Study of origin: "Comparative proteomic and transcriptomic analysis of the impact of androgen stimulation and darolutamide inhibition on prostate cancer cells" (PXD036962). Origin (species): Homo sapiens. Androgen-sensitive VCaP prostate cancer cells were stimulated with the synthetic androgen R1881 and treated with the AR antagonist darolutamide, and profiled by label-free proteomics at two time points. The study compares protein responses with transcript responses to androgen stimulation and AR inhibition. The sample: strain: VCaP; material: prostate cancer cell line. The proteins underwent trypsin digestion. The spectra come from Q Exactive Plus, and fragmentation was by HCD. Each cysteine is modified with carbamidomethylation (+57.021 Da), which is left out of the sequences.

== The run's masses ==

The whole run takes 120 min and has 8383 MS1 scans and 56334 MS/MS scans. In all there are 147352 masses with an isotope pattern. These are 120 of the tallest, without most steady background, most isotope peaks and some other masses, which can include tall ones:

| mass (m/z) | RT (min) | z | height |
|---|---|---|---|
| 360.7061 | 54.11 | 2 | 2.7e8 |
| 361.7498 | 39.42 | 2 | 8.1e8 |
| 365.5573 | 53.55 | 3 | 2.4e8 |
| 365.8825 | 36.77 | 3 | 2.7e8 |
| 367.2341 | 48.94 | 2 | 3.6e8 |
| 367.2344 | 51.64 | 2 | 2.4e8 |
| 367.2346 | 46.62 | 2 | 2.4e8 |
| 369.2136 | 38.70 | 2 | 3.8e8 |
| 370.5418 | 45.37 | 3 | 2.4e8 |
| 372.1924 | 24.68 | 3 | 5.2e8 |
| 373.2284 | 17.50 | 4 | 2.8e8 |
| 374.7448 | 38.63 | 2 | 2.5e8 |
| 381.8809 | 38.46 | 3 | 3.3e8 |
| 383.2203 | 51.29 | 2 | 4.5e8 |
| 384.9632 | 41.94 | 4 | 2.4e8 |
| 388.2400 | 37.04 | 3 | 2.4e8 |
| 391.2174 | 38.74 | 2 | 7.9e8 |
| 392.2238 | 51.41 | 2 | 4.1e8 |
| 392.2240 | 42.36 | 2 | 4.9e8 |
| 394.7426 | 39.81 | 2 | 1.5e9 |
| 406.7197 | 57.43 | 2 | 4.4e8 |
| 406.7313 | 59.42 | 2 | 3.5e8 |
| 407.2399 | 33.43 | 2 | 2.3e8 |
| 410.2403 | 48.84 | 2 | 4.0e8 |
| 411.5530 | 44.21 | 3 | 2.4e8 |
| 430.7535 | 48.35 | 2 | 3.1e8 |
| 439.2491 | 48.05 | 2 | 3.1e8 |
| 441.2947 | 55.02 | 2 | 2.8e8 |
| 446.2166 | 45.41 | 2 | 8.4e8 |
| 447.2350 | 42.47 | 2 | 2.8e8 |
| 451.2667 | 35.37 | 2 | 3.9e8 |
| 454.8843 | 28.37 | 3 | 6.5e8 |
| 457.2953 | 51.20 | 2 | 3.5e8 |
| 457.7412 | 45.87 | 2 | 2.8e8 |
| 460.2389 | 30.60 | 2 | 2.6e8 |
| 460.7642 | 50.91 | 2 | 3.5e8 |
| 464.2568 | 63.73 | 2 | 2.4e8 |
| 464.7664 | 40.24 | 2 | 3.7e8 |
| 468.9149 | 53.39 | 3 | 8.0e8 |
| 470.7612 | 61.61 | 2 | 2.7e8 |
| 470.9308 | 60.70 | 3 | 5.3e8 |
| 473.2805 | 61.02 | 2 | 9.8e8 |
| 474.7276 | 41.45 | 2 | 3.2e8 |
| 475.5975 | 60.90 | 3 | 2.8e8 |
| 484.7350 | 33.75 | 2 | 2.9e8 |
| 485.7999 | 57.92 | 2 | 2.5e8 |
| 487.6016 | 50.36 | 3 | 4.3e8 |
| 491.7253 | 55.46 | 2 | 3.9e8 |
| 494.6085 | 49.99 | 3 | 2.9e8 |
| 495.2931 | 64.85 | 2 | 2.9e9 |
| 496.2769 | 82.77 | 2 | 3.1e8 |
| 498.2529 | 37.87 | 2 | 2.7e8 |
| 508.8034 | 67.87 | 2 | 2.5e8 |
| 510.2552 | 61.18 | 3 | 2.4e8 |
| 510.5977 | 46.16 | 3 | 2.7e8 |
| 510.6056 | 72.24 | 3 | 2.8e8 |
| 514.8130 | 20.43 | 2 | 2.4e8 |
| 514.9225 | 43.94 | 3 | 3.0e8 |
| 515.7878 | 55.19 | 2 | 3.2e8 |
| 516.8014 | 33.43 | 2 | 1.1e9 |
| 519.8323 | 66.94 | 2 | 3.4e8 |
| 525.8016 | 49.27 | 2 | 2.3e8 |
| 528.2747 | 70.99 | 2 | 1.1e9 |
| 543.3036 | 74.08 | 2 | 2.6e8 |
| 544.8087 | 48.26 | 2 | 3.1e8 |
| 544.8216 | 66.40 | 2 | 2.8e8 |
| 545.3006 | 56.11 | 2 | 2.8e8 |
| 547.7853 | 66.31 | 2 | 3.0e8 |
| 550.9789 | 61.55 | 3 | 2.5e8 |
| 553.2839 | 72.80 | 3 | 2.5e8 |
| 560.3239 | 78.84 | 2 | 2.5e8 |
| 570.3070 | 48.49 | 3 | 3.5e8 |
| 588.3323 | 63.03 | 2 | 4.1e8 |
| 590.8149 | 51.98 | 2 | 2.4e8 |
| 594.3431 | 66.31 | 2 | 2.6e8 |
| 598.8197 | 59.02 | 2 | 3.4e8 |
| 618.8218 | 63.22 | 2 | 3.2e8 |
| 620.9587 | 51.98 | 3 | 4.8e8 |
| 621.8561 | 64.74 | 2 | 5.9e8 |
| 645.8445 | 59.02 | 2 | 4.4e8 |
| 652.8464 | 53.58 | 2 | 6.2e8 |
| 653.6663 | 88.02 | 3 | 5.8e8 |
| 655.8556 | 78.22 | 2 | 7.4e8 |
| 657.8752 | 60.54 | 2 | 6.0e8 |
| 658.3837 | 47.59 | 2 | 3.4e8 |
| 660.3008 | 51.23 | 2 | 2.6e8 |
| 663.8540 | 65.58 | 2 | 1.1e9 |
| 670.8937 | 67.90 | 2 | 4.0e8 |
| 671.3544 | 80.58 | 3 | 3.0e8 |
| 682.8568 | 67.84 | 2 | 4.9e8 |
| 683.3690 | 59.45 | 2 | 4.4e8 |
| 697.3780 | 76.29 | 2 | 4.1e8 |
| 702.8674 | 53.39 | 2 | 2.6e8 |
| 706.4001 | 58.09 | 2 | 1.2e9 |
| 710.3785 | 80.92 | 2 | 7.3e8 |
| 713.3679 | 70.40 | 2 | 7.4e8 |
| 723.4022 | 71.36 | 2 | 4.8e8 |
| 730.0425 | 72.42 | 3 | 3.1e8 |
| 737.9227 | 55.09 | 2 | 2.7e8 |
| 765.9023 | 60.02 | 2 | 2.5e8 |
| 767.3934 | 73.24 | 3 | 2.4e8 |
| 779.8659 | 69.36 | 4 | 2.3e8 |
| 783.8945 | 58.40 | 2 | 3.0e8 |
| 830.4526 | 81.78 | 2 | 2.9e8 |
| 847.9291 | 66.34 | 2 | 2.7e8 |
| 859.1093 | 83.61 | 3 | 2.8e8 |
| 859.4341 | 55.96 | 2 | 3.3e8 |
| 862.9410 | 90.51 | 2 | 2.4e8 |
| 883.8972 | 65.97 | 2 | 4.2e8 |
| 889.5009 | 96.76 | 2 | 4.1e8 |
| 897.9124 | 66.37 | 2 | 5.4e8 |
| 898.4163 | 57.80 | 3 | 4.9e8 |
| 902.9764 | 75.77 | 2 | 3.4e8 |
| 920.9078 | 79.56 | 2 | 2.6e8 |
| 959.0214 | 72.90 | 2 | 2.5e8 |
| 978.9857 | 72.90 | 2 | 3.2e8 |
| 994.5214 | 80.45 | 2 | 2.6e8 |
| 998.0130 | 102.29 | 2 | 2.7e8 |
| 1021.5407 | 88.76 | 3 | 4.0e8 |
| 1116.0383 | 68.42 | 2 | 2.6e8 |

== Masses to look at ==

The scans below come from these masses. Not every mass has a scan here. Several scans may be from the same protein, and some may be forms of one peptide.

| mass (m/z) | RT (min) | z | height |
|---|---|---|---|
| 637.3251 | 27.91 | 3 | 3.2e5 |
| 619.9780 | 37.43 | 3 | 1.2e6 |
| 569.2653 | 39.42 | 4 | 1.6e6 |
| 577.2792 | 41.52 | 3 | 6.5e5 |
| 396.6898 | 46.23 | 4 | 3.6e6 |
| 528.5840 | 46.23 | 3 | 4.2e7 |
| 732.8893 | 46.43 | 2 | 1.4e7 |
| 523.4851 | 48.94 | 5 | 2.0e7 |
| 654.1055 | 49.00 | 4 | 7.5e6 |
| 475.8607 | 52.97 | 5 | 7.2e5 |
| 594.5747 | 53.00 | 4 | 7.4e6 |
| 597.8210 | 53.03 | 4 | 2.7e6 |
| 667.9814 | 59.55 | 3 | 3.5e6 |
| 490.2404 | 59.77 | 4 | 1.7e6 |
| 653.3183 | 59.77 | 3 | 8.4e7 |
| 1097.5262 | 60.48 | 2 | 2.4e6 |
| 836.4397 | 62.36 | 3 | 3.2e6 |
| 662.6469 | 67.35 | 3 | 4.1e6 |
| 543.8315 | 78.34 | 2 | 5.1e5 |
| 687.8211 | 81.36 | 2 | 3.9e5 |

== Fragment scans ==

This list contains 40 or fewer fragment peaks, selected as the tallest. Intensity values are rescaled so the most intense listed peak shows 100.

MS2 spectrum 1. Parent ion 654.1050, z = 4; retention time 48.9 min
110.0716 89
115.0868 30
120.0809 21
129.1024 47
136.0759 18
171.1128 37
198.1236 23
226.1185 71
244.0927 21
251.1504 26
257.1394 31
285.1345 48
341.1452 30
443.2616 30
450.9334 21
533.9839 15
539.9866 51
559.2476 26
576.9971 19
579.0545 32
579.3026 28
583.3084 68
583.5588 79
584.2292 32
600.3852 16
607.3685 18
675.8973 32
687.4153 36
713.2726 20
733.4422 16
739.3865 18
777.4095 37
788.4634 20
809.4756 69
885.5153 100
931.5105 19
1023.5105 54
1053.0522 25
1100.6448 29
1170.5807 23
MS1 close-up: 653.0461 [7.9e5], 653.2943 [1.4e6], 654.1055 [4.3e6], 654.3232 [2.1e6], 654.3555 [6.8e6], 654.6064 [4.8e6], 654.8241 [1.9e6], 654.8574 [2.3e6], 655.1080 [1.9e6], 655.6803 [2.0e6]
Labelled peaks: 600.3852 y5 | 687.4153 y6 +S | 788.4634 y7 +T | 885.5153 y8 +P | 443.2616 y8²⁺ | 1100.6448 y10 +SK | 607.3685 y11²⁺ +L | 675.8973 y12²⁺ +H | 450.9334 y12³⁺ | 809.4756 y15²⁺ +PGL | 539.9866 y15³⁺ | 931.5105 y17²⁺ +DE | 1053.0522 y19²⁺ +DQ | 777.4095 y21³⁺ +PQ | 583.3084 y21⁴⁺ | 171.1128 b2 +LG | 129.1024 y1-H2O | 198.1236 int. PQ-CO | 226.1185 int. PQ | 244.0927 int. QD | 251.1504 int. LH | 341.1452 int. PQD | 584.2292 int. PQDQD | 713.2726 int. PQDQDE | 110.0716 imm H | 583.5588 y21⁴⁺ M+1
Candidates, best first:
1. LGLPQDQDEPGLHLSKPTSSIRPK	firm, 99%

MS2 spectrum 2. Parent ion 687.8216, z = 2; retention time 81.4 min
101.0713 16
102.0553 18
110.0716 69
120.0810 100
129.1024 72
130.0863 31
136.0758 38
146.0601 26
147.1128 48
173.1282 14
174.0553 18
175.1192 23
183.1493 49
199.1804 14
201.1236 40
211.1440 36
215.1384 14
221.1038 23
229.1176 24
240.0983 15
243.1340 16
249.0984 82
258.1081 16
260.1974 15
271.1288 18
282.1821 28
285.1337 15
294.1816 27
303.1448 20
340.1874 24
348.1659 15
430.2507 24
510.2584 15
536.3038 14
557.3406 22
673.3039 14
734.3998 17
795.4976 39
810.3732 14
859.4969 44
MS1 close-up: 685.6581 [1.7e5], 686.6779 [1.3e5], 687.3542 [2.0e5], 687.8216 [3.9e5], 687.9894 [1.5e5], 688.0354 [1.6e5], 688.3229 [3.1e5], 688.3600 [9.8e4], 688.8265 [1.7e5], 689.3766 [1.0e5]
Labelled peaks: 147.1128 y1 +K | 294.1816 y2 +F | 510.2584 y4 +SE | 810.3732 y6 +HY | 271.1288 b2 +(+27.99)-EI | 129.1024 y1-H2O | 130.0863 y1-NH3 | 243.1340 a2 | 102.0553 imm E | 110.0716 imm H | 120.0810 imm F | 136.0758 imm Y
Candidates, best first:
1. (+27.99)-EIFFHYSEFK	tentative, 60%

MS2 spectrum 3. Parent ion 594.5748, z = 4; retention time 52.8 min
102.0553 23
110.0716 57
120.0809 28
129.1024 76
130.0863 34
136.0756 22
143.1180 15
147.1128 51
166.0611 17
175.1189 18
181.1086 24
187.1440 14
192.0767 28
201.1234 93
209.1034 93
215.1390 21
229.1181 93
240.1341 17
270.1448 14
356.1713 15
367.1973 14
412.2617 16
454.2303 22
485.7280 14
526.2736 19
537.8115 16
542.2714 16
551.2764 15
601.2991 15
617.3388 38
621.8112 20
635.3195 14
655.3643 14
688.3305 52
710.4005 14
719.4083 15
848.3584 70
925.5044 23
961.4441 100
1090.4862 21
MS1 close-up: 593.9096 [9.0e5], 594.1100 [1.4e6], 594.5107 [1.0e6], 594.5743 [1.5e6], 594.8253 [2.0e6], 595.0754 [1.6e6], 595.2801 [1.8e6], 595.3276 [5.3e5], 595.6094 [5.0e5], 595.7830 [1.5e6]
Labelled peaks: 147.1128 y1 +K | 412.2617 y8²⁺ | 655.3643 y12²⁺ | 719.4083 y13²⁺ +K | 925.5044 y17²⁺ | 617.3388 y17³⁺ | 209.1034 b2 +AH | 356.1713 b3 +F | 526.2736 b5 +GL | 129.1024 y1-H2O | 130.0863 y1-NH3 | 710.4005 y13-H2O²⁺ | 181.1086 a2 | 102.0553 imm E | 110.0716 imm H | 120.0809 imm F
Candidates, best first:
1. AHFGLPSVEKEEVEGRPPIGVK	good, 90%

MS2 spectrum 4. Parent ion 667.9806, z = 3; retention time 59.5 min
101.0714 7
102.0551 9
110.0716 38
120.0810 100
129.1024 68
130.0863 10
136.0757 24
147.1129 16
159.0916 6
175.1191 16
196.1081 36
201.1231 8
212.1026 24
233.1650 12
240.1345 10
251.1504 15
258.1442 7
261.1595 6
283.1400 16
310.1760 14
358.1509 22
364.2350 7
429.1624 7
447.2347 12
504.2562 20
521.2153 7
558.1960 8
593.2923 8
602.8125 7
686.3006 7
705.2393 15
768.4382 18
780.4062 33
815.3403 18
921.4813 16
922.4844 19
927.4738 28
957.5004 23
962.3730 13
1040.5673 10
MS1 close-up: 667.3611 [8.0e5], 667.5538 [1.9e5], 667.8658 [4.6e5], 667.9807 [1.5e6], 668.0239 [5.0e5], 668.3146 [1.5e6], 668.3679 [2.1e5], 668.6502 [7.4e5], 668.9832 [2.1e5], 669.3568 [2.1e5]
Labelled peaks: 147.1129 y1 +K | 310.1760 y2 +Y | 447.2347 y3 +H | 504.2562 y4 +G | 780.4062 y6 +IY | 927.4738 y7 +F | 1040.5673 y8 +L | 258.1442 b2 +(+27.99)-TK | 686.3006 b6 | 815.3403 b7 +E | 962.3730 b8 +M(+15.99) | 129.1024 y1-H2O | 130.0863 y1-NH3 | 240.1345 b2-H2O | 102.0551 a1 | 233.1650 int. LF-CO | 261.1595 int. LF | 358.1509 int. YGH | 429.1624 int. PSDE | 521.2153 int. YGHY | 705.2393 int. PSDEEM(+15.99) | 110.0716 imm H | 120.0810 imm F | 136.0757 imm Y
Candidates, best first:
1. (+27.99)-TKPSDEEM(+15.99)LFIYGHYK	good, 85%

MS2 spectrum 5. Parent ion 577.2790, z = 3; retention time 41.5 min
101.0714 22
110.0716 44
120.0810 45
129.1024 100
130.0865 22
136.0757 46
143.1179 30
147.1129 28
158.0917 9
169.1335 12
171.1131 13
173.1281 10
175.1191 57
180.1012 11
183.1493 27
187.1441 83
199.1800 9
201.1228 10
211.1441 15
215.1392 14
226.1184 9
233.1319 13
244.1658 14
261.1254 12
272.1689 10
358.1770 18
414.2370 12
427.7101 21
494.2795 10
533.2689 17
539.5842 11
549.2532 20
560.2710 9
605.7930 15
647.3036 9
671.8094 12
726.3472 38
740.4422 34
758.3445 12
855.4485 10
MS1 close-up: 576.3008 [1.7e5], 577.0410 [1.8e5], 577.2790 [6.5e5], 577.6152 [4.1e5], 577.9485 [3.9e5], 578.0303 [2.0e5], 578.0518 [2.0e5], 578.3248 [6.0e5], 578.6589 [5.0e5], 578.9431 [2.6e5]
Labelled peaks: 147.1129 y1 +K | 244.1658 y2 +P | 539.5842 y15³⁺ | 211.1441 b2 +IP | 129.1024 y1-H2O | 130.0865 y1-NH3 | 414.2370 y4-CH4SO | 183.1493 a2 | 110.0716 imm H
Candidates, best first:
1. IPLM(+15.99)LNDSGSAHSM(+15.99)PK	tentative, 60%

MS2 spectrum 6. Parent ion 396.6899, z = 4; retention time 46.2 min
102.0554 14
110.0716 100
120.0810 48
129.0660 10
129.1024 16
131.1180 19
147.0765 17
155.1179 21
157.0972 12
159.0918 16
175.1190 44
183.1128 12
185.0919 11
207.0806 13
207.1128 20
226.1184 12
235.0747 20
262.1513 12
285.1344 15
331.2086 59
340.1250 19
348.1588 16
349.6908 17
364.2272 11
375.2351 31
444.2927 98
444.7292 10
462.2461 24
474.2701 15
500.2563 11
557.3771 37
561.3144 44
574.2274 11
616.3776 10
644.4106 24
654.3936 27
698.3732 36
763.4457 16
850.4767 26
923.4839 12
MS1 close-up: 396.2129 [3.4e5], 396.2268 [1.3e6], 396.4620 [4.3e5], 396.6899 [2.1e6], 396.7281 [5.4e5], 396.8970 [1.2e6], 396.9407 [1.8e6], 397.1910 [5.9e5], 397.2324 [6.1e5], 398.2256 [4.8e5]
Labelled peaks: 175.1190 y1 +R | 262.1513 y2 +S | 375.2351 y3 +L | 561.3144 y4 +W | 698.3732 y5 +H | 349.6908 y5²⁺ | 923.4839 y7 +PQ | 462.2461 y7²⁺ | 147.0765 a2 | 226.1184 int. PQ | 285.1344 int. FH | 340.1250 int. HSD | 110.0716 imm H | 120.0810 imm F | 159.0918 imm W
Candidates, best first:
1. SSFHSDPQHWLSR	firm, 99%

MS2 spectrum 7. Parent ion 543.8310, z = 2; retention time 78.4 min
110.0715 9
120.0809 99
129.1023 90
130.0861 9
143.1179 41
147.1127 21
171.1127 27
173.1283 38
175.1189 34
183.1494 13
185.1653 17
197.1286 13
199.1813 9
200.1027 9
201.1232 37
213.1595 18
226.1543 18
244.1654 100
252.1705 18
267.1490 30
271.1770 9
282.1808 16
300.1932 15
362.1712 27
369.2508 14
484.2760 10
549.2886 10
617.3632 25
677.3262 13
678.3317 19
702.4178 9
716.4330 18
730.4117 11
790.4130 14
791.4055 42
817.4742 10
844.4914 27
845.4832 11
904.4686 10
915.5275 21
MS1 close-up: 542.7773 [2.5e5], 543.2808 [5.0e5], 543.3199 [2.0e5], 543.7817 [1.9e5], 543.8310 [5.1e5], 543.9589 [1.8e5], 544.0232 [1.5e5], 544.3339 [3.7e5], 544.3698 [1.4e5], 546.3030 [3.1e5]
Labelled peaks: 147.1127 y1 +K | 244.1654 y2 +P | 817.4742 y7 | 369.2508 b3 +(+27.99)-IKV | 484.2760 b4 +D | 730.4117 b6 +FV | 129.1023 y1-H2O | 130.0861 y1-NH3 | 226.1543 y2-H2O | 252.1705 b2-H2O | 702.4178 a6 | 362.1712 int. VDF | 120.0809 imm F
Candidates, best first:
1. (+27.99)-IKVDFVIPK	good, 90%

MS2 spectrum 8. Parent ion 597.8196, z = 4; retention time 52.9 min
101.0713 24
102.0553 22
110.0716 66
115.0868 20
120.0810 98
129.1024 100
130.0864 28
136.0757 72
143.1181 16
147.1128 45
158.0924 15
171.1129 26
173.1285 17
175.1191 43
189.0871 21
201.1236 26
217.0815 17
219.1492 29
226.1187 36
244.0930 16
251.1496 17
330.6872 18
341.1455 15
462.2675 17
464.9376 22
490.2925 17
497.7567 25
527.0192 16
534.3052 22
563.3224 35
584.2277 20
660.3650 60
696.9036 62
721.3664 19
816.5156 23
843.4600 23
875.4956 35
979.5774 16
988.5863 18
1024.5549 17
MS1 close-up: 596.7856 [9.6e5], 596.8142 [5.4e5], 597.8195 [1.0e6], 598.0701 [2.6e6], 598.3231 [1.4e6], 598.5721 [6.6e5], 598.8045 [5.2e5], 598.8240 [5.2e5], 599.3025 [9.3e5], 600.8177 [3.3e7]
Relative to scan 1, the neutral mass is about 225.14 Da lighter. The peaks in common include that scan's b2. Moved by the same mass, divided by the ion's charge: scan 1's y6 to 462.2675 (y4 here), y8 to 660.3650 (y6 here), y8²⁺ to 330.6872 (y6²⁺ here), y10 to 875.4956 (y8 here), y15²⁺ to 696.9036 (y13²⁺ here).
Labelled peaks: 175.1191 y1 +R | 462.2675 y4 +SSI | 660.3650 y6 +PT | 330.6872 y6²⁺ | 875.4956 y8 +SK | 988.5863 y9 +L | 696.9036 y13²⁺ | 464.9376 y13³⁺ | 527.0192 y19⁴⁺ | 171.1129 b2 +LG | 158.0924 y1-NH3 | 143.1181 a2 | 341.1455 int. PQD | 584.2277 int. PQDQD | 101.0713 imm Q | 102.0553 imm E | 110.0716 imm H
Candidates, best first:
1. LGLPQDQDEPGLHLSKPTSSIR	good, 90%

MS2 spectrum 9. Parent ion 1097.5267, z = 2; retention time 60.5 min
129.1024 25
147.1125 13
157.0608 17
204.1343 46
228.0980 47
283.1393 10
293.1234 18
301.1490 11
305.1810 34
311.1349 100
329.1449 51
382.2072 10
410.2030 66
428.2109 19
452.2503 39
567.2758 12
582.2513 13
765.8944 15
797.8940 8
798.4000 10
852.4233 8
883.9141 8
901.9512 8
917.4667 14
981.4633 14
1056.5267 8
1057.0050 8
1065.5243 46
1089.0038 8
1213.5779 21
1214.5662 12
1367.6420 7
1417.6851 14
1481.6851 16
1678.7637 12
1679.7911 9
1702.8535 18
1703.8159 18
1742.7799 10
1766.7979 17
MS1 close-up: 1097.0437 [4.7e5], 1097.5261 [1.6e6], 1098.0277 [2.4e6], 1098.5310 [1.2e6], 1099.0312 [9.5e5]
Labelled peaks: 147.1125 y1 +K | 204.1343 y2 +G | 305.1810 y3 +T | 452.2503 y4 +F | 567.2758 y5 +D | 981.4633 y9 | 1481.6851 y13 | 797.8940 y14²⁺ +I | 883.9141 y16²⁺ +GD | 157.0608 b1 +(+27.99)-Q | 228.0980 b2 +A | 329.1449 b3 +T | 428.2109 b4 +V | 1213.5779 b11 | 1367.6420 b13 +PG | 1742.7799 b16 +M(+15.99)LD | 129.1024 y1-H2O | 917.4667 y9-CH4SO | 765.8944 y14-CH4SO²⁺ | 311.1349 b3-H2O | 410.2030 b4-H2O | 582.2513 b6-H2O | 301.1490 a3 | 1065.5243 p-CH4SO²⁺ | 1089.0038 p-NH3²⁺ | 798.4000 y14²⁺ M+1
Candidates, best first:
1. (+27.99)-QATVGDINTERPGM(+15.99)LDFTGK	good, 85%

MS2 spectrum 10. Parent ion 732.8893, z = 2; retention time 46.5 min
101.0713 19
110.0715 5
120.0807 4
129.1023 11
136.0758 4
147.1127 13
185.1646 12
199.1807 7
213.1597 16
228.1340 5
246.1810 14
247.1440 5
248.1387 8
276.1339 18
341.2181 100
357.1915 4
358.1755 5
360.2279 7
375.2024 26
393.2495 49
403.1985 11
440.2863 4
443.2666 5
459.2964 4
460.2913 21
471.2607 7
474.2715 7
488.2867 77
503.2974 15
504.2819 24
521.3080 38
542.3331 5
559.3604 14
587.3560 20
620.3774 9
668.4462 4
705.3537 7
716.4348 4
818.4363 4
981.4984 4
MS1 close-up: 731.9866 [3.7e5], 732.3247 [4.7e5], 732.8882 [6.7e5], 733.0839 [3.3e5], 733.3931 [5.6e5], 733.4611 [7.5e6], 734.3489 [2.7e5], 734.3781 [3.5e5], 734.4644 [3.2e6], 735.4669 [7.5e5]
Labelled peaks: 147.1127 y1 +K | 705.3537 y6 | 818.4363 y7 +I | 981.4984 y8 +Y | 129.1023 y1-H2O | 199.1807 a2 | 101.0713 imm Q | 136.0758 imm Y
Candidates, best first:
1. ILQEYITQQSNK	good, 90%

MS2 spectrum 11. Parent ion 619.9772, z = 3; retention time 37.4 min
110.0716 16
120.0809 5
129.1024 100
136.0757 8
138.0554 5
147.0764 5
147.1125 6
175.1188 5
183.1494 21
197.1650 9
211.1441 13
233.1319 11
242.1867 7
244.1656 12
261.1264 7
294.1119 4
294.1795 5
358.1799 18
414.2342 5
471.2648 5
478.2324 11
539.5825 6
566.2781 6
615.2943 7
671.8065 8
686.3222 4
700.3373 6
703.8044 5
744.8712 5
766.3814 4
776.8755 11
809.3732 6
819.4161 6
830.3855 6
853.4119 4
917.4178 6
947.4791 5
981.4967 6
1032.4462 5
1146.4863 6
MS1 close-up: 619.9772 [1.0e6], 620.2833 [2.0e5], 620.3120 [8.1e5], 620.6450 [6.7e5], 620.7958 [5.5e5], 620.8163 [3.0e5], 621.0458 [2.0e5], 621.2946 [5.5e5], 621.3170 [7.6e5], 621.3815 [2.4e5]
Labelled peaks: 147.1125 y1 +K | 244.1656 y2 +P | 478.2324 y4 +SM(+15.99) | 615.2943 y5 +H | 686.3222 y6 +A | 830.3855 y8 +GS | 917.4178 y9 +S | 1032.4462 y10 +D | 1146.4863 y11 +N | 703.8044 y13²⁺ +M(+15.99)L | 539.5825 y15³⁺ +PL | 242.1867 b2 +KI | 471.2648 b8²⁺ | 129.1024 y1-H2O | 414.2342 y4-CH4SO | 766.3814 y8-CH4SO | 853.4119 y9-CH4SO | 671.8065 y13-CH4SO²⁺ | 358.1799 int. PLM(+15.99) | 700.3373 int. PLM(+15.99)LND | 110.0716 imm H
Candidates, best first:
1. KIPLM(+15.99)LNDSGSAHSM(+15.99)PK	firm, 99%

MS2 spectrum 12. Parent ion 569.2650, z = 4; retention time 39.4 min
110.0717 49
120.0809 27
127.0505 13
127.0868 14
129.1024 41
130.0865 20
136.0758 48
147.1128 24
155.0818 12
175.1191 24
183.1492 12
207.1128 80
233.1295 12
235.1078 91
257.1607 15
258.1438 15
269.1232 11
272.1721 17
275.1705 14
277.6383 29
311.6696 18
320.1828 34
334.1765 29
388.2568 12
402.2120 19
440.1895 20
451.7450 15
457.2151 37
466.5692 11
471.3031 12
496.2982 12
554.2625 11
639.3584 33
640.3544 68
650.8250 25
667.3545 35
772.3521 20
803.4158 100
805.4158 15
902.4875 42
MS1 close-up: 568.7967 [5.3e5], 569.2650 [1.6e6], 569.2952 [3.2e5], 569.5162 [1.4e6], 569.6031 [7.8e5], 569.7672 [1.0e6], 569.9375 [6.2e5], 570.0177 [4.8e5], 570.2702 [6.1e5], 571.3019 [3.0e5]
Labelled peaks: 147.1128 y1 +K | 275.1705 y2 +Q | 388.2568 y3 +L | 457.2151 b4 | 554.2625 b5 +P | 277.6383 b5²⁺ | 667.3545 b6 +I | 334.1765 b6²⁺ | 129.1024 y1-H2O | 130.0865 y1-NH3 | 257.1607 y2-H2O | 258.1438 y2-NH3 | 440.1895 b4-NH3 | 269.1232 b5-NH3²⁺ | 639.3584 a6 | 110.0717 imm H | 120.0809 imm F | 136.0758 imm Y
Candidates, best first:
1. GNERPIPFDHM(+15.99)M(+15.99)YEHLQK	good, 90%
Looks chimeric with: SFVYGSHLAR, 2+, precursor 568.80. Ions: 175.1191 y1 | 235.1078 b2 | 496.2982 y4 | 640.3544 y6 | 803.4158 y7 | 902.4875 y8

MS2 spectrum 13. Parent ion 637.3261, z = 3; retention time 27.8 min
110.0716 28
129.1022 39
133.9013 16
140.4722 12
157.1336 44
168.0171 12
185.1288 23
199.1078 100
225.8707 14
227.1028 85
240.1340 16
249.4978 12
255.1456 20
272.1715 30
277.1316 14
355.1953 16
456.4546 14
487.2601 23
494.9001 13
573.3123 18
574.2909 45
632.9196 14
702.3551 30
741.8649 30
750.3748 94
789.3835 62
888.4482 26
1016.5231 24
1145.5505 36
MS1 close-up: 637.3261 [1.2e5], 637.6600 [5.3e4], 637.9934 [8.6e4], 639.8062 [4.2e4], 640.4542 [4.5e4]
Labelled peaks: 272.1715 y2 +PR | 487.2601 y4 +SQ | 574.2909 y5 +S | 702.3551 y6 +Q | 789.3835 y7 +S | 888.4482 y8 +V | 1016.5231 y9 +Q | 1145.5505 y10 +E | 750.3748 y13²⁺ +PEK | 185.1288 b2 +LA | 255.1456 y2-NH3 | 741.8649 y13-NH3²⁺ | 157.1336 a2 | 199.1078 int. PE-CO | 227.1028 int. PE | 355.1953 int. PEK
Candidates, best first:
1. LAPEPEKEQVSQSSQPR	firm, 99%

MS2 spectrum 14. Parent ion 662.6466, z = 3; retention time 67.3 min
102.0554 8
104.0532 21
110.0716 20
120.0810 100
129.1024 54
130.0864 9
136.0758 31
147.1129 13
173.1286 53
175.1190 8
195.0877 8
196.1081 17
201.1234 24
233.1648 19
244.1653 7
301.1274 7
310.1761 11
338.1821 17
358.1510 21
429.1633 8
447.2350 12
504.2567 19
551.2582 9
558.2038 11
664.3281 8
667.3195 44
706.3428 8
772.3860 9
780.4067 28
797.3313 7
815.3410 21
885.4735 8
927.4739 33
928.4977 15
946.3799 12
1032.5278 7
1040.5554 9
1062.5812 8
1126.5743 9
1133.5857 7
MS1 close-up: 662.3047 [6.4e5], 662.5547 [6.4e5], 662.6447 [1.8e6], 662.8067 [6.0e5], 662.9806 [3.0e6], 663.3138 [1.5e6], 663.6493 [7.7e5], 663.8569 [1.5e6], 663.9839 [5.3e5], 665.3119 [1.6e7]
Compared with scan 4, this peptide measures about 16.00 Da lighter. Recurring here: that scan's b7, y1, y2, y3, y4, y6, y7 and y8. Shifted by that mass: that scan's b8 to 946.3799.
Labelled peaks: 147.1129 y1 +K | 310.1761 y2 +Y | 447.2350 y3 +H | 504.2567 y4 +G | 667.3195 y5 +Y | 780.4067 y6 +I | 927.4739 y7 +F | 1040.5554 y8 +L | 815.3410 b7 | 946.3799 b8 +M | 129.1024 y1-H2O | 130.0864 y1-NH3 | 706.3428 y11-H2O²⁺ | 797.3313 b7-H2O | 102.0554 a1 | 195.0877 int. GH | 301.1274 int. HY | 358.1510 int. YGH | 429.1633 int. PSDE | 558.2038 int. PSDEE | 104.0532 imm M | 110.0716 imm H | 120.0810 imm F | 136.0758 imm Y
Candidates, best first:
1. (+27.99)-TKPSDEEMLFIYGHYK	fair, 80%
2. TKPS(+27.99)DEEMLFIYGHYK	speculative, 10%
The site of the modification is ambiguous.

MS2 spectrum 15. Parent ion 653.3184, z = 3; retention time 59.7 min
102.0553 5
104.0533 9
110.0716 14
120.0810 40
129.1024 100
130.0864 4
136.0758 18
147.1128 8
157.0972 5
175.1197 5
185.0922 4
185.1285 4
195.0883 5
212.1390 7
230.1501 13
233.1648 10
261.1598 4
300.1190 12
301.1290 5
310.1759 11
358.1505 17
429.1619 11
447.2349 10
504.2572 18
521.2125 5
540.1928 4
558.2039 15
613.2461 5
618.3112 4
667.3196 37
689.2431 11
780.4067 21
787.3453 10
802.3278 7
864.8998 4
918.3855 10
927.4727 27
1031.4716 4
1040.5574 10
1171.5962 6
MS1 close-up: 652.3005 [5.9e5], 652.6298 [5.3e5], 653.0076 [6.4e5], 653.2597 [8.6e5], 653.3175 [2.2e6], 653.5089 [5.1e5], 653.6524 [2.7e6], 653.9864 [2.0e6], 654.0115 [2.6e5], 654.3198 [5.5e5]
Relative to scan 4, this peptide measures about 43.99 Da lighter. Shared peaks include that scan's y1, y2, y3, y4, y6, y7 and y8. Moved by the same mass: scan 4's b8 to 918.3855.
Labelled peaks: 147.1128 y1 +K | 310.1759 y2 +Y | 447.2349 y3 +H | 504.2572 y4 +G | 667.3196 y5 +Y | 780.4067 y6 +I | 927.4727 y7 +F | 1040.5574 y8 +L | 1171.5962 y9 +M | 864.8998 y14²⁺ | 230.1501 b2 +TK | 787.3453 b7 | 918.3855 b8 +M | 1031.4716 b9 +L | 129.1024 y1-H2O | 130.0864 y1-NH3 | 212.1390 b2-H2O | 157.0972 int. PS-CO | 185.0922 int. PS | 195.0883 int. GH | 233.1648 int. LF-CO | 261.1598 int. LF | 300.1190 int. PSD | 301.1290 int. HY | 358.1505 int. YGH | 429.1619 int. PSDE | 521.2125 int. YGHY | 558.2039 int. PSDEE | 689.2431 int. PSDEEM | 102.0553 imm E | 104.0533 imm M | 110.0716 imm H | 120.0810 imm F | 136.0758 imm Y
Candidates, best first:
1. TKPSDEEMLFIYGHYK	firm, 99%

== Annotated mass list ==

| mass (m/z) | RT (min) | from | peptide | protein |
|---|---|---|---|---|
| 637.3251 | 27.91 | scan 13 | LAPEPEKEQVSQSSQPR | SARG |
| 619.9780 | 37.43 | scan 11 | KIPLM(+15.99)LNDSGSAHSM(+15.99)PK | HSF1 |
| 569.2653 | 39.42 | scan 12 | GNERPIPFDHM(+15.99)M(+15.99)YEHLQK | PPP1R13B |
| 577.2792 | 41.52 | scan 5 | IPLM(+15.99)LNDSGSAHSM(+15.99)PK (uncertain) | HSF1, if the peptide is right |
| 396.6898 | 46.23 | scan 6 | SSFHSDPQHWLSR | SARG |
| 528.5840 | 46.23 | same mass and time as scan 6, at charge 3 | SSFHSDPQHWLSR | SARG |
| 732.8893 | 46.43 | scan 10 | ILQEYITQQSNK | AP1M2 |
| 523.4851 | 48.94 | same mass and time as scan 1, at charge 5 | LGLPQDQDEPGLHLSKPTSSIRPK | SARG |
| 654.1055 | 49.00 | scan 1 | LGLPQDQDEPGLHLSKPTSSIRPK | SARG |
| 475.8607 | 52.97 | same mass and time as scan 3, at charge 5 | AHFGLPSVEKEEVEGRPPIGVK | AP1M2 |
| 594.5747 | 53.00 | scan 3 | AHFGLPSVEKEEVEGRPPIGVK | AP1M2 |
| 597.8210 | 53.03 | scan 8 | LGLPQDQDEPGLHLSKPTSSIR | SARG |
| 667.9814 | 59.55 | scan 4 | (+27.99)-TKPSDEEM(+15.99)LFIYGHYK | DBI |
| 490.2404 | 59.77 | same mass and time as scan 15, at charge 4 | TKPSDEEMLFIYGHYK | DBI |
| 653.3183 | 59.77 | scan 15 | TKPSDEEMLFIYGHYK | DBI |
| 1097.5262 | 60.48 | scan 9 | (+27.99)-QATVGDINTERPGM(+15.99)LDFTGK | DBI |
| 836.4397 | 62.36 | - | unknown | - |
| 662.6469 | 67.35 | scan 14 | (+27.99)-TKPSDEEMLFIYGHYK (site uncertain) | DBI |
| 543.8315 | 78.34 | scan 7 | (+27.99)-IKVDFVIPK | CSDE1 |
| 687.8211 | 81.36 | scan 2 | (+27.99)-EIFFHYSEFK (uncertain) | CSDE1, if the peptide is right |

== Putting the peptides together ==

- Scans 1, 6, 8 and 13: 4 peptides of Specifically androgen-regulated gene protein (SARG, Q9BW04). These scans cover residues 164-180, 312-324 and 354-377 of its 601 residues.
- Scans 3 and 10: 2 peptides of AP-1 complex subunit mu-2 (AP1M2, Q9Y6Q5). These scans cover residues 130-141 and 358-379 of its 423 residues.
- Scans 4, 9, 14 and 15: 2 peptides of Acyl-CoA-binding protein (DBI, P07108). These scans cover residues 18-53 of its 87 residues.